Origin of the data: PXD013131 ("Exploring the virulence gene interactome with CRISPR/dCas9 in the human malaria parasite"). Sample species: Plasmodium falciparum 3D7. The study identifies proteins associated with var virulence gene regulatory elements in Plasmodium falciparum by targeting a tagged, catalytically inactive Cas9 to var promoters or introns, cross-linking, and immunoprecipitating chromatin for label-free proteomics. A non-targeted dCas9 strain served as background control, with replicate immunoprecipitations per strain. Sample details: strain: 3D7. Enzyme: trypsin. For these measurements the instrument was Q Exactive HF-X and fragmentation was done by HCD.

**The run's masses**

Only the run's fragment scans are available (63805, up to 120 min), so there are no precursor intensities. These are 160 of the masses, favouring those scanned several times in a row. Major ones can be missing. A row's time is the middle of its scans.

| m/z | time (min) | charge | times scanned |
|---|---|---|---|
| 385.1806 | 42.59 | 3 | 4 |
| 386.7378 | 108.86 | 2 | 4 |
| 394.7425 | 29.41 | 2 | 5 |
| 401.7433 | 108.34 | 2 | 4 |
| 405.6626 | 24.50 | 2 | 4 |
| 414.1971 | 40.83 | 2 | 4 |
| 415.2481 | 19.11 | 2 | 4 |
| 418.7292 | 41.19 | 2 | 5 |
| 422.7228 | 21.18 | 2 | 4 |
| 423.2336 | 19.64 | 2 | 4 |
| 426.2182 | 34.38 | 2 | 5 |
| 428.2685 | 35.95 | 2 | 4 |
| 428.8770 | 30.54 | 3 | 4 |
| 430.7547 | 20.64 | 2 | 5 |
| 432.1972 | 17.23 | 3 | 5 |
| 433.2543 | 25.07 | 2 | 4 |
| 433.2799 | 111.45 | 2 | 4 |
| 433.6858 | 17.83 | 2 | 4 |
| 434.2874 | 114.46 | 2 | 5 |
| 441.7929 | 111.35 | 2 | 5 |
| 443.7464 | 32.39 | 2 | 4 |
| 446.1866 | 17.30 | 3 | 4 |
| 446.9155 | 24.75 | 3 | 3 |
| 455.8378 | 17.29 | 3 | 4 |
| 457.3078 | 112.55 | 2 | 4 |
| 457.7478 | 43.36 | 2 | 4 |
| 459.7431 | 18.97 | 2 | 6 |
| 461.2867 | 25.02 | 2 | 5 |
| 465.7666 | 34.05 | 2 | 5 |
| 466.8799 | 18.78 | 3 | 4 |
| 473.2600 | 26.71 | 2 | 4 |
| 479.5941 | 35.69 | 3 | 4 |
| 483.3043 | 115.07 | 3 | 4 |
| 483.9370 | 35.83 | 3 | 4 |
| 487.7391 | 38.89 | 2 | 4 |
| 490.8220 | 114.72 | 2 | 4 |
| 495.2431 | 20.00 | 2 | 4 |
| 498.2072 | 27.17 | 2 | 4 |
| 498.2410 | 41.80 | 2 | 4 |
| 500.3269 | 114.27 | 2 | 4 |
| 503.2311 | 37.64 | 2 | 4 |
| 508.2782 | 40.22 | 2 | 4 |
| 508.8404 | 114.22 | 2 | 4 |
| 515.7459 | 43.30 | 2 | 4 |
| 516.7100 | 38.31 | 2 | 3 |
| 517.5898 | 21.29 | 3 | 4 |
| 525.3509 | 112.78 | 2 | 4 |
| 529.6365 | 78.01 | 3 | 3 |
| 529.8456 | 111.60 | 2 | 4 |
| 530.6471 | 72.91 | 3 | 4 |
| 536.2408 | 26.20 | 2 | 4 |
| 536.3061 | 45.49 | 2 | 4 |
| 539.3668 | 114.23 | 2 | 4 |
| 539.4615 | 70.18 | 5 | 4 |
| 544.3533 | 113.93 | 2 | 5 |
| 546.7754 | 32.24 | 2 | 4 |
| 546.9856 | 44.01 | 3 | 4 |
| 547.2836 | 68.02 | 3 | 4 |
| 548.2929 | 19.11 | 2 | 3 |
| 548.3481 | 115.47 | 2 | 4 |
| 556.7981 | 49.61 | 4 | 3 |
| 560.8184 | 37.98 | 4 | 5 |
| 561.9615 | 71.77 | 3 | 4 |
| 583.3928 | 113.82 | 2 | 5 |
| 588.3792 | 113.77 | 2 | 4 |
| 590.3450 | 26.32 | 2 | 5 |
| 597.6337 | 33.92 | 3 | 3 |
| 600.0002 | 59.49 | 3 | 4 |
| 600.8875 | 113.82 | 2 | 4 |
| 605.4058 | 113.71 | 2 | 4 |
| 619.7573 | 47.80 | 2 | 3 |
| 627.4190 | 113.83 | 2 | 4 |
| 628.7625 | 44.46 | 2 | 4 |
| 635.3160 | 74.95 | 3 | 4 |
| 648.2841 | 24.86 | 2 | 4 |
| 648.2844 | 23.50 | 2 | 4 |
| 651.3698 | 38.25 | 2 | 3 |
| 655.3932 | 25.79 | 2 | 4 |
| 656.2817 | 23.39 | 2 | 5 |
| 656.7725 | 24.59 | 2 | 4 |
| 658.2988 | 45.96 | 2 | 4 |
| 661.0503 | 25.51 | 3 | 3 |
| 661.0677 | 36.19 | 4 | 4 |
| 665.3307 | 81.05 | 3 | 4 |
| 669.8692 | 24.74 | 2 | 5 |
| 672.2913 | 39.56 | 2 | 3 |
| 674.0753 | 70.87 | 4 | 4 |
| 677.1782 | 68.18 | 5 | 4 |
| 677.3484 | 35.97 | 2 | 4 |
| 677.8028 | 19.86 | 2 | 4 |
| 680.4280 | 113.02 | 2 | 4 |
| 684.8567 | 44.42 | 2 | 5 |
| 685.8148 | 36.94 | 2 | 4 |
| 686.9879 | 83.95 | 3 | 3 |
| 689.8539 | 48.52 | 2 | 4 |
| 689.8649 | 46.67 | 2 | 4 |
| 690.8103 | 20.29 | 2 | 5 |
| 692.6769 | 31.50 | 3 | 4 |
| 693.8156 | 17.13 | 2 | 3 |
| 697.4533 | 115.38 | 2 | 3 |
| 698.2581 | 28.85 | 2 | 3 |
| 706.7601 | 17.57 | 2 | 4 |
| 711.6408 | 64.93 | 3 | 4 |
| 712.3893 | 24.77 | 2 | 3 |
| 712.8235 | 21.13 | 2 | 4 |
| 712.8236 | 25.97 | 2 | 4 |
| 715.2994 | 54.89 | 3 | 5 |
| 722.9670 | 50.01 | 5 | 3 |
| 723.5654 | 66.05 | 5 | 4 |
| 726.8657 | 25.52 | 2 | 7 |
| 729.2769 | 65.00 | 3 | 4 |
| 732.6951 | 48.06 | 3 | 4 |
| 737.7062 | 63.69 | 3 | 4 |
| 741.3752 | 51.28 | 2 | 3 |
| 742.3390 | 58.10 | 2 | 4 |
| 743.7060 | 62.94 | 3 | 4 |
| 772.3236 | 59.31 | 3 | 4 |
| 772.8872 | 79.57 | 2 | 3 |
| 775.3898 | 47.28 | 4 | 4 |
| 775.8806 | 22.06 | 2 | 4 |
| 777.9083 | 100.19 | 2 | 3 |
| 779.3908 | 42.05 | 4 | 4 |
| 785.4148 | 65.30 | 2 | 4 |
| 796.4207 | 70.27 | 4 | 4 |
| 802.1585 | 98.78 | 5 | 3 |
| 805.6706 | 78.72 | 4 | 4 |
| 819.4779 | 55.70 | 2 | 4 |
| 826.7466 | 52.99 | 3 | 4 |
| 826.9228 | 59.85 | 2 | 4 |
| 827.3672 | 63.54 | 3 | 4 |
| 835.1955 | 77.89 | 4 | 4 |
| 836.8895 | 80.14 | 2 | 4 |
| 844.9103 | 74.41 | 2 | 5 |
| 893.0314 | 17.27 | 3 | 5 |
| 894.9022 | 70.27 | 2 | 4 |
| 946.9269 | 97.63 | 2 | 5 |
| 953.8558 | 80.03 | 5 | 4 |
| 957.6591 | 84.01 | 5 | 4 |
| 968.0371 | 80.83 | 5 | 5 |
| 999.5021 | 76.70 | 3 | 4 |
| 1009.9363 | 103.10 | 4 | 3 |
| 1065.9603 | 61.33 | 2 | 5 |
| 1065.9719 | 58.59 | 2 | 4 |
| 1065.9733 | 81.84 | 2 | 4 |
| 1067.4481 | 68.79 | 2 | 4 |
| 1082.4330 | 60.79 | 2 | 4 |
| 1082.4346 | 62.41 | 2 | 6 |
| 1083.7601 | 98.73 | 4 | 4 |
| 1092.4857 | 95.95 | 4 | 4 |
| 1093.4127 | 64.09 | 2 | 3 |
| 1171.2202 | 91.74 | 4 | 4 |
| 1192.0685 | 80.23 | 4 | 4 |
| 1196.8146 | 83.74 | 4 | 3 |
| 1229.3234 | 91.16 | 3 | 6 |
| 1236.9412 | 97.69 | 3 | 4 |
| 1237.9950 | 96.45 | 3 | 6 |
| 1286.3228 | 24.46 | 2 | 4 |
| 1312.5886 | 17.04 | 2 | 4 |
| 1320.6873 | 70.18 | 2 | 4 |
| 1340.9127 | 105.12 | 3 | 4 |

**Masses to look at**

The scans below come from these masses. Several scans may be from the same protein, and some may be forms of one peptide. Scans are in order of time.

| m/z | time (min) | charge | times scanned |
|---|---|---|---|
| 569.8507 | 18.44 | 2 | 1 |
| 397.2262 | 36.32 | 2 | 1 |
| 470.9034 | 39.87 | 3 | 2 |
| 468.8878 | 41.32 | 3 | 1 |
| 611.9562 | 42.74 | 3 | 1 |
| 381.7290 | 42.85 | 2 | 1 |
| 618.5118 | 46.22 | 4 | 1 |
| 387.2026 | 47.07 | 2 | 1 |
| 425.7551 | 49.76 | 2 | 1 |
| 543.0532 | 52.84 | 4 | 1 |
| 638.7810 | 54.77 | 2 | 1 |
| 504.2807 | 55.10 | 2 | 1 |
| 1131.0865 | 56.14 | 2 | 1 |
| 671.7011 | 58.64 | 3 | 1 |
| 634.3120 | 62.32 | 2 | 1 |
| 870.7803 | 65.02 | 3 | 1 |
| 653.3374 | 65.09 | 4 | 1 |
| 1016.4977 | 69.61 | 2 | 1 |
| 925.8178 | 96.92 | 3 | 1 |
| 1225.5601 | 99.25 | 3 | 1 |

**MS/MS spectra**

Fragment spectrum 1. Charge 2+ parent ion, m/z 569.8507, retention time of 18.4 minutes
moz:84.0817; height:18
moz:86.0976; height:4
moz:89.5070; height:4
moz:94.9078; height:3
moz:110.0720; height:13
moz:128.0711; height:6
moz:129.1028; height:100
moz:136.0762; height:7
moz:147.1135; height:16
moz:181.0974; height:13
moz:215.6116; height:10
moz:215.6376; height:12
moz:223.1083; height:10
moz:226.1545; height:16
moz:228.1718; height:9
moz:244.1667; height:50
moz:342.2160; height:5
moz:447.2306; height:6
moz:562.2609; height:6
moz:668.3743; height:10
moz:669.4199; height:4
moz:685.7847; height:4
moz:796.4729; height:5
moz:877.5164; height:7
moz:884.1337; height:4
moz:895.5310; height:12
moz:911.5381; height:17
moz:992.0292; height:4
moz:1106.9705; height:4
Peak labels:
ion	m/z
y1 +K	147.1135
y2 +P	244.1667
y8	911.5381
b2 +VK	228.1718
b3 +N	342.2160
b6 +QTP	668.3743
b7 +K	796.4729
b8 +V	895.5310
y1-H2O	129.1028
y2-H2O	226.1545
imm K-NH3	84.0817
First choice: VKNQTPKVPK
Chance of being right: 99%

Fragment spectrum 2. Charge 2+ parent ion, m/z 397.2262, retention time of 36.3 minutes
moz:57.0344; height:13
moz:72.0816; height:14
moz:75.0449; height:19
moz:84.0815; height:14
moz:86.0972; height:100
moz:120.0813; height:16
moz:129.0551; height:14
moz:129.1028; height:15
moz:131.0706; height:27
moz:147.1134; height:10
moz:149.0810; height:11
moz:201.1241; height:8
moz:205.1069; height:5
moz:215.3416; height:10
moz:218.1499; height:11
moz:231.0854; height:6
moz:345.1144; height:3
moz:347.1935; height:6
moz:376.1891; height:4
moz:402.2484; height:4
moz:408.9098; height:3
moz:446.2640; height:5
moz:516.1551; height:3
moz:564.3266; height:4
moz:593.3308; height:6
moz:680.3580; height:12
Peak labels:
ion	m/z
y1 +K	147.1134
y2 +A	218.1499
y3 +E	347.1935
y4 +V	446.2640
y5 +F	593.3308
y6 +S	680.3580
b2 +IS	201.1241
y1-H2O	129.1028
FVE internal	376.1891
imm V	72.0816
imm K-NH3	84.0815
imm L/I	86.0972
imm F	120.0813
First choice: ISFVEAK
Chance of being right: 99%

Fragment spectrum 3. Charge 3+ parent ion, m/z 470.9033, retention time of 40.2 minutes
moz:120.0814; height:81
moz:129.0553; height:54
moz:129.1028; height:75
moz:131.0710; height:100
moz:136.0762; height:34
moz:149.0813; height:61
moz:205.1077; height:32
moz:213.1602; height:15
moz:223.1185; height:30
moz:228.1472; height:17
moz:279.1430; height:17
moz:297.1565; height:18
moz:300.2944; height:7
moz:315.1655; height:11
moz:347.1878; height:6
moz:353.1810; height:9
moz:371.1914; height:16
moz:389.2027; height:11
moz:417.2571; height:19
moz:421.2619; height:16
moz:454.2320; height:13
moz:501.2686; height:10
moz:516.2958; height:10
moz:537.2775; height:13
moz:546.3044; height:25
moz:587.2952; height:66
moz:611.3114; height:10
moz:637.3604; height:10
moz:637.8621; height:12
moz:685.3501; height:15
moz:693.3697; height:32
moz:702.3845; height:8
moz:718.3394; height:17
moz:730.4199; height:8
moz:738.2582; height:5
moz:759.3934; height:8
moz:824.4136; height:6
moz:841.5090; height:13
Peak labels:
ion	m/z
y3 +NRK	417.2571
y4 +E	546.3044
y5 +F	693.3697
y5++	347.1878
y6 +M	824.4136
b2 +RA	228.1472
b5 +PFD	587.2952
b6 +M	718.3394
y1-H2O	129.1028
imm F	120.0814
First choice: RAPFDMFENRK
Chance of being right: 99%

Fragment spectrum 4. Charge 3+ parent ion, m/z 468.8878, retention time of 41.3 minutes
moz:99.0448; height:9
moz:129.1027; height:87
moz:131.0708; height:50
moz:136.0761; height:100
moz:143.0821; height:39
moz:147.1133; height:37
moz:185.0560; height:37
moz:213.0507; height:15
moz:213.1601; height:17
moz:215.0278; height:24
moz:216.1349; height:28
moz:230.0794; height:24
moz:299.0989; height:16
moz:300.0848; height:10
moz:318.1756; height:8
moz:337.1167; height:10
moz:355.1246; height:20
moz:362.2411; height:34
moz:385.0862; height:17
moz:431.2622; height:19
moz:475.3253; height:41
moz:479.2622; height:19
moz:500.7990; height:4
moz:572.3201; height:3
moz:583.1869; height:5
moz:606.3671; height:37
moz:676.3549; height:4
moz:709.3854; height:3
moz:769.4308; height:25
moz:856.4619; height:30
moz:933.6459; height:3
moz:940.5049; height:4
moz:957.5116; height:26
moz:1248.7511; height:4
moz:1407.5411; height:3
Peak labels:
ion	m/z
y1 +K	147.1133
y3 +SK	362.2411
y4 +L	475.3253
y5 +M	606.3671
y6 +Y	769.4308
y7 +S	856.4619
y8 +T	957.5116
y8++	479.2622
b2 +DN	230.0794
y1-H2O	129.1027
b2-NH3	213.0507
b3-H2O	299.0989
b3-NH3	300.0848
SK internal	216.1349
imm Y	136.0761
First choice: DNSMTSYMLSKK
Chance of being right: 99%

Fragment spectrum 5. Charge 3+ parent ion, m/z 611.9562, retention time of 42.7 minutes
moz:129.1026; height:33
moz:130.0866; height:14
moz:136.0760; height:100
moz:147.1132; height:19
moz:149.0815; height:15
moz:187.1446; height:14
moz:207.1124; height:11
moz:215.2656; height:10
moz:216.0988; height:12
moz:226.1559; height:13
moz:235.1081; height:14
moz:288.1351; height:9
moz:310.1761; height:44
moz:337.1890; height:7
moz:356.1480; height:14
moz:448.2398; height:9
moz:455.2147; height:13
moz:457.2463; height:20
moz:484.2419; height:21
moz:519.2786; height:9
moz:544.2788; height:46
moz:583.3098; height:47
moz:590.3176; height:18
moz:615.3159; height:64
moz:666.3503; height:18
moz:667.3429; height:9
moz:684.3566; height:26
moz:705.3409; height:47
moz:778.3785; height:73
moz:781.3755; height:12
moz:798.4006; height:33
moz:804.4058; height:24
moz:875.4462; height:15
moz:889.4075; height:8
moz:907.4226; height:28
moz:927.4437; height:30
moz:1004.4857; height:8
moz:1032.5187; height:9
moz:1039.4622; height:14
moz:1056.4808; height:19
Peak labels:
ion	m/z
y1 +K	147.1132
y2 +Y	310.1761
y3 +F	457.2463
y4 +S	544.2788
y5 +A	615.3159
y6 +Y	778.3785
y7 +E	907.4226
b2 +KP	226.1559
b4 +EE	484.2419
b5 +V	583.3098
b6 +T	684.3566
b7 +N	798.4006
b8 +E	927.4437
b9 +E	1056.4808
y1-H2O	129.1026
y1-NH3	130.0866
y7-H2O	889.4075
b3-H2O	337.1890
b6-H2O	666.3503
b7-NH3	781.3755
b9-NH3	1039.4622
YA-CO internal	207.1124
TN internal	216.0988
YA internal	235.1081
PEE internal	356.1480
PEEV internal	455.2147
imm Y	136.0760
First choice: KPEEVTNEEYASFYK
Chance of being right: 99%
Probably co-isolated: TLKGETTTEAVDAATAEK, 3+, precursor 612.65. Ions: y4 448.2398, y5 519.2786, y6 590.3176, y7 705.3409, y9 875.4462, y10 1004.4857, b10 1032.5187

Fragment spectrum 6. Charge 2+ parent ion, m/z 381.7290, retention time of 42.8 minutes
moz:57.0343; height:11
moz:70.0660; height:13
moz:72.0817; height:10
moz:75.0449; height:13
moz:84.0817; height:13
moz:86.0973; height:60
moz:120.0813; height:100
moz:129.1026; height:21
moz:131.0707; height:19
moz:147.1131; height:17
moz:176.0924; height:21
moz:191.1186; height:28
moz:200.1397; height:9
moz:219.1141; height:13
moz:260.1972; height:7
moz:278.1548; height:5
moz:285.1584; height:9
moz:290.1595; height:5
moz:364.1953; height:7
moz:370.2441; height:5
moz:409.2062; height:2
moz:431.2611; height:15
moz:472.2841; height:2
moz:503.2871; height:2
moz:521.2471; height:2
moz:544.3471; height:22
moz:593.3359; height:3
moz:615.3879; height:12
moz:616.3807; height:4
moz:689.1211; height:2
Peak labels:
ion	m/z
y1 +K	147.1131
y2 +I	260.1972
y4 +GN	431.2611
y5 +I	544.3471
y6 +A	615.3879
b2 +FA	219.1141
y1-H2O	129.1026
a2	191.1186
IGN internal	285.1584
imm K-NH3	84.0817
imm L/I	86.0973
imm F	120.0813
First choice: FAIGNIK
Chance of being right: 99%

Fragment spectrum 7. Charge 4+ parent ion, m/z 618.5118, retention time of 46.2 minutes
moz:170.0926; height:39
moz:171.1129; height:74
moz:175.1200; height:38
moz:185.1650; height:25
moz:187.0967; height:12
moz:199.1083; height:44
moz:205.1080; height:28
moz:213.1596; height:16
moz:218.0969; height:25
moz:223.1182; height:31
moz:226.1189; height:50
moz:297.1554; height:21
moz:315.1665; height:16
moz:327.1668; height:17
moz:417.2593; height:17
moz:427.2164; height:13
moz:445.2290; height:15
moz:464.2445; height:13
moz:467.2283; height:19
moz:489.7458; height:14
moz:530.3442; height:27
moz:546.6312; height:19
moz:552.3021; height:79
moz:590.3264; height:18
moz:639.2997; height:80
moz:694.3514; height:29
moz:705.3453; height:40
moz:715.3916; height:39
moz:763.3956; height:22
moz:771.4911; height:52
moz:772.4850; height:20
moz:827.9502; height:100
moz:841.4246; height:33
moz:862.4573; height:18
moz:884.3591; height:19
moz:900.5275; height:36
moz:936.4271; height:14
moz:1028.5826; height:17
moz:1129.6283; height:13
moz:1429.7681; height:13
Peak labels:
ion	m/z
y1 +R	175.1200
y3 +YE	467.2283
y5 +NI	694.3514
y6 +F	841.4246
y7++ +H	489.7458
y10++ +PSD	639.2997
y14++	884.3591
a2	218.0969
First choice: NMESNKMDEDPSDHFNIYER
Chance of being right: 90%

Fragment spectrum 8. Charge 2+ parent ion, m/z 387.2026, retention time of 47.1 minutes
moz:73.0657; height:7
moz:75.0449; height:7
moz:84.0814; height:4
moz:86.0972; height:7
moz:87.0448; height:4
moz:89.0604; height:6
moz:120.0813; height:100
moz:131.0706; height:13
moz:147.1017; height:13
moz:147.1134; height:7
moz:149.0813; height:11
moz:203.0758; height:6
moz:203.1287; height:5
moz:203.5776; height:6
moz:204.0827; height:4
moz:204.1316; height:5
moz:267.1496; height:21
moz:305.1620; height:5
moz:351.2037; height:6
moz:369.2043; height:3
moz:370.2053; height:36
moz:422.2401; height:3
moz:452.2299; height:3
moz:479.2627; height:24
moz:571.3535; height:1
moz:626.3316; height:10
Peak labels:
ion	m/z
y1 +K	147.1134
y3 +GF	351.2037
y4 +A	422.2401
y5 +G	479.2627
y6 +F	626.3316
a2	267.1496
imm K-NH3	84.0814
imm F	120.0813
First choice: FFGAGFK
Chance of being right: 99%

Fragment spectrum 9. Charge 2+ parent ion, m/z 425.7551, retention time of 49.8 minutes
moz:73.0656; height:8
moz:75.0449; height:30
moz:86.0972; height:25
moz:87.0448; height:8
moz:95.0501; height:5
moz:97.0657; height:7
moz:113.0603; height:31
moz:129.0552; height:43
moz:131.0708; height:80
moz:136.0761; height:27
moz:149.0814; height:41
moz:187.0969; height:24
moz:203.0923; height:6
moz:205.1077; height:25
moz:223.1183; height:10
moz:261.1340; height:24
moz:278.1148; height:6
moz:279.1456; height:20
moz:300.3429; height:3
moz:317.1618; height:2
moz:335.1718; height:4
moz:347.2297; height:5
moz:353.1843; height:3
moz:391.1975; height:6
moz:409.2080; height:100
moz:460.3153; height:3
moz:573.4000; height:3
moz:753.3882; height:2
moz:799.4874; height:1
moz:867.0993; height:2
Peak labels:
ion	m/z
y3 +SLK	347.2297
y4 +I	460.3153
y5 +I	573.4000
b2 +YN	278.1148
b3 +I	391.1975
imm L/I	86.0972
imm Y	136.0761
First choice: YNIISLK
Chance of being right: 85%
Other candidates: YNILSIK (5%)

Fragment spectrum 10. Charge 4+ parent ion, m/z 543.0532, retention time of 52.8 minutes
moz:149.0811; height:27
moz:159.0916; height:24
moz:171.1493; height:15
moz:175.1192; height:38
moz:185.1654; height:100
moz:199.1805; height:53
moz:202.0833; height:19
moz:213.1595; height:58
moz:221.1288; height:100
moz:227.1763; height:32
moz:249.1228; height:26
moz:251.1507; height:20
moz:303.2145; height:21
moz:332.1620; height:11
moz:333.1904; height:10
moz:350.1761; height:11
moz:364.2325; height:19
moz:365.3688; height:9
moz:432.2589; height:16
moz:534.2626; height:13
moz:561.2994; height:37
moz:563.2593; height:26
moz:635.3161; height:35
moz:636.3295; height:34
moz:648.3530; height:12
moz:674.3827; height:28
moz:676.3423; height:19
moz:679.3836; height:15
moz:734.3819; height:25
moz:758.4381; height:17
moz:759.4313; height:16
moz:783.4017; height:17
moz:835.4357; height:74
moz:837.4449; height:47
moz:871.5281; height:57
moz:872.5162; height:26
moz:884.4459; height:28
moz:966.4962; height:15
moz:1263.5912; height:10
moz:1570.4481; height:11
Peak labels:
ion	m/z
y1 +R	175.1192
y2 +K	303.2145
y3 +E	432.2589
y4 +E	561.2994
y5 +L	674.3827
y6 +Y	837.4449
y7 +E	966.4962
y15+++	648.3530
b2 +II	227.1763
a2	199.1805
ILH internal	364.2325
First choice: IILHLKEDQLEYLEEKR
Chance of being right: 99%

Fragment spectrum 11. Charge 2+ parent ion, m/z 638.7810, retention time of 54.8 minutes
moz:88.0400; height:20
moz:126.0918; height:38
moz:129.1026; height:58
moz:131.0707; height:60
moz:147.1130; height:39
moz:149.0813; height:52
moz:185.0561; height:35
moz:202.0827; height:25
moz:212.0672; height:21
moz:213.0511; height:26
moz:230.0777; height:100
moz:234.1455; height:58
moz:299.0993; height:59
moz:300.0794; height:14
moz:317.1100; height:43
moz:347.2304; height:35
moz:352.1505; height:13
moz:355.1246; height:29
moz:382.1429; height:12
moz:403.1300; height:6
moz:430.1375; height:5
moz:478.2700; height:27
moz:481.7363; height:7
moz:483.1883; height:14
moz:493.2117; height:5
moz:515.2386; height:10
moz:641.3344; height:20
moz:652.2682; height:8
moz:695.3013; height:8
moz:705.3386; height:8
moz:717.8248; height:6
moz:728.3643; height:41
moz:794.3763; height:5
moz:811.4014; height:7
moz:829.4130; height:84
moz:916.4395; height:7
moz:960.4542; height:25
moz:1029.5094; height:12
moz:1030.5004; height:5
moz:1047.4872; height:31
Relative to scan 4, the neutral mass is about 128.09 Da lighter. The peaks in common include scan 4's b2 and y1. Moved by the same mass: that scan's y3 to 234.1455 (y2 here), y4 to 347.2304 (y3 here), y5 to 478.2700 (y4 here), y6 to 641.3344 (y5 here), y7 to 728.3643 (y6 here).
Peak labels:
ion	m/z
y1 +K	147.1130
y2 +S	234.1455
y3 +L	347.2304
y4 +M	478.2700
y5 +Y	641.3344
y6 +S	728.3643
y7 +T	829.4130
y8 +M	960.4542
y9 +S	1047.4872
b2 +DN	230.0777
b3 +S	317.1100
y1-H2O	129.1026
y7-H2O	811.4014
y9-H2O++	515.2386
b2-H2O	212.0672
b2-NH3	213.0511
b3-H2O	299.0993
b3-NH3	300.0794
b4-H2O	430.1375
a1	88.0400
a2	202.0827
TSY internal	352.1505
SYM internal	382.1429
MTSY internal	483.1883
First choice: DNSMTSYMLSK
Chance of being right: 99%

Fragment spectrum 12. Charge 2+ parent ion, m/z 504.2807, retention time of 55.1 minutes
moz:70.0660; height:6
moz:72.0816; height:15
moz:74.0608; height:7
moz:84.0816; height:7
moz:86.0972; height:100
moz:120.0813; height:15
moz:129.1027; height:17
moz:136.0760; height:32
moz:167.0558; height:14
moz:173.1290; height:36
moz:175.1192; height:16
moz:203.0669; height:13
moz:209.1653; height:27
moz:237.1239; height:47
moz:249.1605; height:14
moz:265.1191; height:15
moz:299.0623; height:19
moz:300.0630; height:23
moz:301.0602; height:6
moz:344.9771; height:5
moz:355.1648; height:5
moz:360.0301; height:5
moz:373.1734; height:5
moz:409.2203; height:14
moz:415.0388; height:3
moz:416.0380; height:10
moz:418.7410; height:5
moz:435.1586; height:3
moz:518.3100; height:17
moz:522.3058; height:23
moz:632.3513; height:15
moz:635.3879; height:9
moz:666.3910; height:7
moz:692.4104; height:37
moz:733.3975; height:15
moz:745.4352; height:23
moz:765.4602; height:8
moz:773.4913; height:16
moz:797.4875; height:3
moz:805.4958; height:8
Peak labels:
ion	m/z
y1 +R	175.1192
y3 +YA	409.2203
y4 +I	522.3058
y5 +L	635.3879
y6 +G	692.4104
y7 +L	805.4958
b2 +SD	203.0669
b4 +LG	373.1734
b4-H2O	355.1648
imm L/I	86.0972
imm Y	136.0760
First choice: SDLGLIYAR
Chance of being right: 99%

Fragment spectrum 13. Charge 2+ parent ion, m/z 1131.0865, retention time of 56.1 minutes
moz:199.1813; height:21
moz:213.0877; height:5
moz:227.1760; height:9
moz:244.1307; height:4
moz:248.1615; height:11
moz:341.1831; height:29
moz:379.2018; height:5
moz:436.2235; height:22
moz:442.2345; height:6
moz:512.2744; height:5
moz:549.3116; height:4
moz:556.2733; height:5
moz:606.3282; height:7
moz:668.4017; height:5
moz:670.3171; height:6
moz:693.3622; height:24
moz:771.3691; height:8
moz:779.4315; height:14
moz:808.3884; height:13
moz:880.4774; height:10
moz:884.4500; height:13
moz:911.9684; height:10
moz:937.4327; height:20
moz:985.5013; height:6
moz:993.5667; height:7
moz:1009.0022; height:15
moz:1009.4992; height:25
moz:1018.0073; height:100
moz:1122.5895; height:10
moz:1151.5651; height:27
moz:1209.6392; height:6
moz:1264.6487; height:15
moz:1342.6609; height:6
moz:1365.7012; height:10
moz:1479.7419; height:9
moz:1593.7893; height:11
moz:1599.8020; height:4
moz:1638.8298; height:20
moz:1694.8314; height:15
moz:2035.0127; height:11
Peak labels:
ion	m/z
y2 +TK	248.1615
y3 +M	379.2018
y4 +G	436.2235
y5 +I	549.3116
y6 +G	606.3282
y7 +S	693.3622
y8 +D	808.3884
y9 +E	937.4327
y11 +TI	1151.5651
y12 +L	1264.6487
y13 +T	1365.7012
y14 +N	1479.7419
y15 +N	1593.7893
y16 +T	1694.8314
y17++ +K	911.9684
y19 +PD	2035.0127
y19++	1018.0073
b2 +II	227.1760
b6	668.4017
y19-H2O++	1009.0022
y19-NH3++	1009.4992
b15-NH3	1638.8298
a2	199.1813
PD internal	213.0877
DK internal	244.1307
PDK internal	341.1831
PDKT internal	442.2345
PDKTN internal	556.2733
PDKTNN internal	670.3171
First choice: IIPDKTNNTLTIEDSGIGMTK
Chance of being right: 99%

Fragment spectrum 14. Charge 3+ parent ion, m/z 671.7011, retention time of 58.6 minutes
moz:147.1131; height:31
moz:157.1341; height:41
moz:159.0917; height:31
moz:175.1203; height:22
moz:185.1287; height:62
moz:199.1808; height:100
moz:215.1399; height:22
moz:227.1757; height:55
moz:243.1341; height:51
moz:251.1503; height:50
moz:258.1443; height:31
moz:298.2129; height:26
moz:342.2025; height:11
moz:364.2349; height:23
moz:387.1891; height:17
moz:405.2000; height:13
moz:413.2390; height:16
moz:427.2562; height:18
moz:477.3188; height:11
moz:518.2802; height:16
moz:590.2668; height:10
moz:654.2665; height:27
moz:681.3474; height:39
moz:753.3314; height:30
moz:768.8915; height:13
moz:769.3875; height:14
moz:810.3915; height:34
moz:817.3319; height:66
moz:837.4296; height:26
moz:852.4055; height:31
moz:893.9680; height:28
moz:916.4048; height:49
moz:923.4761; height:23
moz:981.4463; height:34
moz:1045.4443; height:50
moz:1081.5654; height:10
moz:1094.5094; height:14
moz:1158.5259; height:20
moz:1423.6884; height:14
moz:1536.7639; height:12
Against scan 10, this peptide measures about 156.10 Da lighter. Recurring here: scan 10's b2. Shifted by that mass: scan 10's y2 to 147.1131 (y1 here), y4 to 405.2000 (y3 here), y5 to 518.2802 (y4 here), y6 to 681.3474 (y5 here), y7 to 810.3915 (y6 here).
Peak labels:
ion	m/z
y1 +K	147.1131
y3 +EE	405.2000
y4 +L	518.2802
y5 +Y	681.3474
y6 +E	810.3915
y7 +L	923.4761
y11	1423.6884
y12 +L	1536.7639
y12++	768.8915
y13++ +H	837.4296
y14++ +L	893.9680
b2 +II	227.1757
b4 +LH	477.3188
y2-H2O	258.1443
y3-H2O	387.1891
a2	199.1808
ILH internal	364.2349
y12++ iso1	769.3875
First choice: IILHLKEDQLEYLEEK
Chance of being right: 99%

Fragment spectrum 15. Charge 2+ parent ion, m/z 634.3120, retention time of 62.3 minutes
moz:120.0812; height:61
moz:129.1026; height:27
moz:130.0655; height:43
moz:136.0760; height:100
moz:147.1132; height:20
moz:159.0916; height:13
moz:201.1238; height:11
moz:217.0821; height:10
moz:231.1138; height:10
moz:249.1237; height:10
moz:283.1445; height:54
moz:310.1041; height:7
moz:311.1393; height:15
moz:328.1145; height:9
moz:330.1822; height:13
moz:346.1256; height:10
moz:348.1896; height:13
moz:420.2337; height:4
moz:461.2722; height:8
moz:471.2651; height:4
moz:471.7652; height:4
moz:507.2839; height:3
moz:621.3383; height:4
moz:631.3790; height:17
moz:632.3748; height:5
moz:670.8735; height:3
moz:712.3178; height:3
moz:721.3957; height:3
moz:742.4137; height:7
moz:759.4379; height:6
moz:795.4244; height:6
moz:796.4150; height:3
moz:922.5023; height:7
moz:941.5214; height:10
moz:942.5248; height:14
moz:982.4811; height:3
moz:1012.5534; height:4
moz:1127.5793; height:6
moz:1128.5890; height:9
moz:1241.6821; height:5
Peak labels:
ion	m/z
y1 +K	147.1132
y3 +NS	348.1896
y4 +L	461.2722
y6 +GL	631.3790
y7 +Q	759.4379
y8 +Y	922.5023
b2 +[Acetyl]-SS	217.0821
b3 +E	346.1256
y1-H2O	129.1026
y3-H2O	330.1822
y7-NH3	742.4137
b3-H2O	328.1145
imm Y	136.0760
First choice: [Acetyl]-SSEYQGLLNSK
Chance of being right: 99%

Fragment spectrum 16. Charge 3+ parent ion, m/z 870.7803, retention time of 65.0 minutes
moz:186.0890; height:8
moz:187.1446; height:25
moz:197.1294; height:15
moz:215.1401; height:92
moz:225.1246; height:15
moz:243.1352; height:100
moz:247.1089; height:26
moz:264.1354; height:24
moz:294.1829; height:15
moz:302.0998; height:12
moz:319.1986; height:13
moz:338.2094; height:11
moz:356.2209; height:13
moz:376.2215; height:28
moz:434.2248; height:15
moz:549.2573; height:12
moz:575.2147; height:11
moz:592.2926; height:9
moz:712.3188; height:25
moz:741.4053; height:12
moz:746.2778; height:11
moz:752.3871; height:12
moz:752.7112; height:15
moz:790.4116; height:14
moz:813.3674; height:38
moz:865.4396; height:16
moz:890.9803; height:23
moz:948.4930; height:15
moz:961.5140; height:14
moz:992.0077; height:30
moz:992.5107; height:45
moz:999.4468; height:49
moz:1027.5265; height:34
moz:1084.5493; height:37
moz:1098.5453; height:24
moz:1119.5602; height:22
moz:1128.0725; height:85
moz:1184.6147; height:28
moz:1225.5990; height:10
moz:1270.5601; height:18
Peak labels:
ion	m/z
y3 +TQK	376.2215
y5 +TD	592.2926
y12++	741.4053
y15++ +ALD	890.9803
y16++ +D	948.4930
y17++ +S	992.0077
y18++ +A	1027.5265
y19++ +N	1084.5493
y20++ +S	1128.0725
y21++ +I	1184.6147
b2 +EL	243.1352
b3 +I	356.2209
y13-NH3++	790.4116
y20-NH3++	1119.5602
b2-H2O	225.1246
b3-H2O	338.2094
b8-NH3	813.3674
a2	215.1401
NA internal	186.0890
y17++ iso1	992.5107
First choice: ELISNASDALDKIRYESITDTQK
Chance of being right: 90%

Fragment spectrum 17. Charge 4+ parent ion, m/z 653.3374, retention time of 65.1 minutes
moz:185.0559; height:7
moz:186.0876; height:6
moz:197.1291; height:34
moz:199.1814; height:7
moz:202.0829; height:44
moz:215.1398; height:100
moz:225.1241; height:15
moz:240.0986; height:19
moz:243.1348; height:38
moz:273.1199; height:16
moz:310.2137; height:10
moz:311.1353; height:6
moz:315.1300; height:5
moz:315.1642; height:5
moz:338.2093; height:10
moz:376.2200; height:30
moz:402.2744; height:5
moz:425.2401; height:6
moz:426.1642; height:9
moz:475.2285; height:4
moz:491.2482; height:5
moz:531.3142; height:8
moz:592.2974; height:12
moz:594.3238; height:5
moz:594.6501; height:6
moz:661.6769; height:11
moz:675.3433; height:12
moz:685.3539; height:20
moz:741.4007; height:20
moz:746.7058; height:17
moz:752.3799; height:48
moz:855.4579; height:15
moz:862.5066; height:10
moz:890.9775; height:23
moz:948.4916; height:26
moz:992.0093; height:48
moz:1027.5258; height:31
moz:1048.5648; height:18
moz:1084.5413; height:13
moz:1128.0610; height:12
The same neutral mass as scan 16, at another charge and at about the same time. Recurring here: scan 16's y5, y12++, y15++, y16++, y17++, y18++, y19++ and y20++.
Peak labels:
ion	m/z
y3 +TQK	376.2200
y4 +D	491.2482
y5 +T	592.2974
y12++	741.4007
y14++ +LD	855.4579
y15++ +A	890.9775
y15+++	594.3238
y16++ +D	948.4916
y17++ +S	992.0093
y17+++	661.6769
y18++ +A	1027.5258
y18+++	685.3539
y19++ +N	1084.5413
y20++ +S	1128.0610
y20+++	752.3799
b2 +EL	243.1348
b2-H2O	225.1241
b3-H2O	338.2093
b4-H2O	425.2401
a2	215.1398
NA internal	186.0876
SN internal	202.0829
SNA internal	273.1199
First choice: ELISNASDALDKIRYESITDTQK
Chance of being right: 99%

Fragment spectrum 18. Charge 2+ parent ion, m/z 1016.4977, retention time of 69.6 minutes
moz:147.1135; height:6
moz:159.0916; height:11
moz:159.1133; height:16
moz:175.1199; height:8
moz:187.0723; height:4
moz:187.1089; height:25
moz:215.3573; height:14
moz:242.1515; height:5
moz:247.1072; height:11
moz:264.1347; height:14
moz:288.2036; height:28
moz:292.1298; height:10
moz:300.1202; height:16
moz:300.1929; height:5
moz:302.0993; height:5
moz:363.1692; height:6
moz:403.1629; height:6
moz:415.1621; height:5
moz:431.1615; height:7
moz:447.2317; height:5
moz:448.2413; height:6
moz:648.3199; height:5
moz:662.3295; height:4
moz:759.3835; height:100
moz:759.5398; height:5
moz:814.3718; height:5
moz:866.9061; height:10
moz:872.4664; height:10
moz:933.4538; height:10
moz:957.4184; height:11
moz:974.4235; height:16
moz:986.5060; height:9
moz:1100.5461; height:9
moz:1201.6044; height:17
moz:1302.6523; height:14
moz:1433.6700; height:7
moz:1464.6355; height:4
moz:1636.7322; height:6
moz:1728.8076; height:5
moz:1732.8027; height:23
Peak labels:
ion	m/z
y1 +R	175.1199
y2 +I	288.2036
y5 +MQD	662.3295
y6 +P	759.3835
y7 +I	872.4664
y8 +N	986.5060
y9 +N	1100.5461
y10 +T	1201.6044
y11 +T	1302.6523
y15	1732.8027
y15++	866.9061
b2 +SV	187.1089
b3 +I	300.1929
a2	159.1133
PSD internal	300.1202
PSDM internal	431.1615
First choice: SVIPSDMTTNNIPMQDIR
Chance of being right: 99%

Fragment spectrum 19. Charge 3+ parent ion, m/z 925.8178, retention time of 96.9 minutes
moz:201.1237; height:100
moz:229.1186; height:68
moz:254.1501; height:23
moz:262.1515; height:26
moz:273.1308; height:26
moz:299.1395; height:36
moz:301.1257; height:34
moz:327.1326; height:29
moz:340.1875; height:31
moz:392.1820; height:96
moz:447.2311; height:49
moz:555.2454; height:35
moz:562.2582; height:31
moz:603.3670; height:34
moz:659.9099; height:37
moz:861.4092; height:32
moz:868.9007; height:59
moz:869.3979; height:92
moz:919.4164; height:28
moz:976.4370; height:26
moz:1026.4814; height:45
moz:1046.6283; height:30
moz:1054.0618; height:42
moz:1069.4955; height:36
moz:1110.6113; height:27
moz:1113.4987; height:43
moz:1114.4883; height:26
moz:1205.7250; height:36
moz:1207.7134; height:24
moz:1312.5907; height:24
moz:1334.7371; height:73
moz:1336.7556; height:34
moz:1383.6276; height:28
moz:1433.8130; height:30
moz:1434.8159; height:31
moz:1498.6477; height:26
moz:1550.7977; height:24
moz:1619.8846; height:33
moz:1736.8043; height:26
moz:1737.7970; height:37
Peak labels:
ion	m/z
y9	1046.6283
y12 +SNS	1334.7371
y13 +V	1433.8130
b2 +DI	229.1186
b3 +Y	392.1820
b4 +Y	555.2454
a2	201.1237
y13 iso1	1434.8159
First choice: DIYYITGESINAVSNSPFLEALTKK via the M+2 peak
Chance of being right: 70%
Other candidates: DIYYITGESIN[Deamidated]AVSNSPFLEALTKK via the M+1 peak (20%)

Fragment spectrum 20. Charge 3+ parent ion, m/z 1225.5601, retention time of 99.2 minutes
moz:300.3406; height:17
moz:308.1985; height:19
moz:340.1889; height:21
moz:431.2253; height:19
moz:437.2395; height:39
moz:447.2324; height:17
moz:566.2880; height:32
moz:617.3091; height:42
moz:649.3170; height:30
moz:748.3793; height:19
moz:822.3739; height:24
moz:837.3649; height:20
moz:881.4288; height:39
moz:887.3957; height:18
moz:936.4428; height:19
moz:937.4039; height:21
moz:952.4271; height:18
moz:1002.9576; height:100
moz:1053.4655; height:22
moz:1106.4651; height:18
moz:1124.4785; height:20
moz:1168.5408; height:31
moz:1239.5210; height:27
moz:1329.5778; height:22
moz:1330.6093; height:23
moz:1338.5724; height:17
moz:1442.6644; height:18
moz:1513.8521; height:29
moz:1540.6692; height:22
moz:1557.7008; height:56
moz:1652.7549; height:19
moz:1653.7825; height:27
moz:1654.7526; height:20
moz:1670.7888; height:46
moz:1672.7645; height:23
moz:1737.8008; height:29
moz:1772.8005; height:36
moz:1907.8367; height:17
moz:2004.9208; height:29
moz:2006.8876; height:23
Peak labels:
ion	m/z
y7	837.3649
y10 +ATD	1124.4785
y11 +D	1239.5210
y12 +V	1338.5724
y17	1907.8367
y18 +P	2004.9208
y18++	1002.9576
y29++	1652.7549
b12	1329.5778
b13 +I	1442.6644
b14 +D	1557.7008
b15 +L	1670.7888
y10-H2O	1106.4651
y32-NH3++	1772.8005
b14-NH3	1540.6692
LPP internal	308.1985
PLE internal	340.1889
PPLE internal	437.2395
PPLEE internal	566.2880
First choice: LGLSIDEEENNDIDLPPLEETVDATDSKMEEVD
Chance of being right: 90%

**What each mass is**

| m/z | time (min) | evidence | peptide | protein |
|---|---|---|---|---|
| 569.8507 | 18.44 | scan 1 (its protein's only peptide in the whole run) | VKNQTPKVPK | RPS30 (rests on one peptide) |
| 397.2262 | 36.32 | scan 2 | ISFVEAK | Uncharacterized protein (Q8II83) |
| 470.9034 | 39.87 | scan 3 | RAPFDMFENRK | Heat shock protein 90 (Q8IC05) |
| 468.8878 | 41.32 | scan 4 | DNSMTSYMLSKK | Heat shock protein 90 (Q8IC05) |
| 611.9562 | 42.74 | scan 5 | KPEEVTNEEYASFYK | Heat shock protein 90 (Q8IC05) |
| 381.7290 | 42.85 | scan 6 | FAIGNIK | Protein CINCH (Q9U0K8) |
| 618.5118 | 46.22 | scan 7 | NMESNKMDEDPSDHFNIYER | DnaJ protein, putative (C6KTC7) |
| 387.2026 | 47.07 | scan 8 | FFGAGFK | DnaJ protein, putative (C6KTC7) |
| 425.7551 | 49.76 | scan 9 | YNIISLK | Uncharacterized protein (Q8II83) |
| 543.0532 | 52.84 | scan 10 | IILHLKEDQLEYLEEKR | Heat shock protein 90 (Q8IC05) |
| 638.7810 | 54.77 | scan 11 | DNSMTSYMLSK | Heat shock protein 90 (Q8IC05) |
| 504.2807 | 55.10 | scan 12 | SDLGLIYAR | Protein CINCH (Q9U0K8) |
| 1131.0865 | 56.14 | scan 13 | IIPDKTNNTLTIEDSGIGMTK | Heat shock protein 90 (Q8IC05) |
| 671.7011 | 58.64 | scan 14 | IILHLKEDQLEYLEEK | Heat shock protein 90 (Q8IC05) |
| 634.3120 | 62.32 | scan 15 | [Acetyl]-SSEYQGLLNSK | COPI associated protein (Q8IM01) |
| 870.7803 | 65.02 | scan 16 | ELISNASDALDKIRYESITDTQK | Heat shock protein 90 (Q8IC05) |
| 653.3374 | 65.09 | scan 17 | ELISNASDALDKIRYESITDTQK | Heat shock protein 90 (Q8IC05) |
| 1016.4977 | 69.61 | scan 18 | SVIPSDMTTNNIPMQDIR | Protein CINCH (Q9U0K8) |
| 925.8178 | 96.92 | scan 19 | DIYYITGESINAVSNSPFLEALTKK via the M+2 peak (uncertain) | Heat shock protein 90 (Q8IC05) |
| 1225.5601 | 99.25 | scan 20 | LGLSIDEEENNDIDLPPLEETVDATDSKMEEVD | Heat shock protein 90 (Q8IC05) |

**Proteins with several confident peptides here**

- Scans 2 and 9: 2 peptides of Uncharacterized protein (PF3D7_1128000.1, Q8II83). These scans cover residues 280-286 and 854-860 of its 1789 residues.
- Scans 3, 4, 5, 10, 11, 13, 14, 16, 17, 19 and 20: 10 peptides of Heat shock protein 90 (PF3D7_0708400, Q8IC05). These scans cover residues 33-55, 66-86, 173-189, 319-333, 365-375, 509-533, 640-651 and 713-745 of its 745 residues.
- Scans 6, 12 and 18: 3 peptides of Protein CINCH (PF3D7_0407800, Q9U0K8). These scans cover residues 433-450, 1426-1432 and 1764-1772 of its 1960 residues.
- Scans 7 and 8: 2 peptides of DnaJ protein, putative (PF3D7_0629200, C6KTC7). These scans cover residues 117-143 of its 380 residues.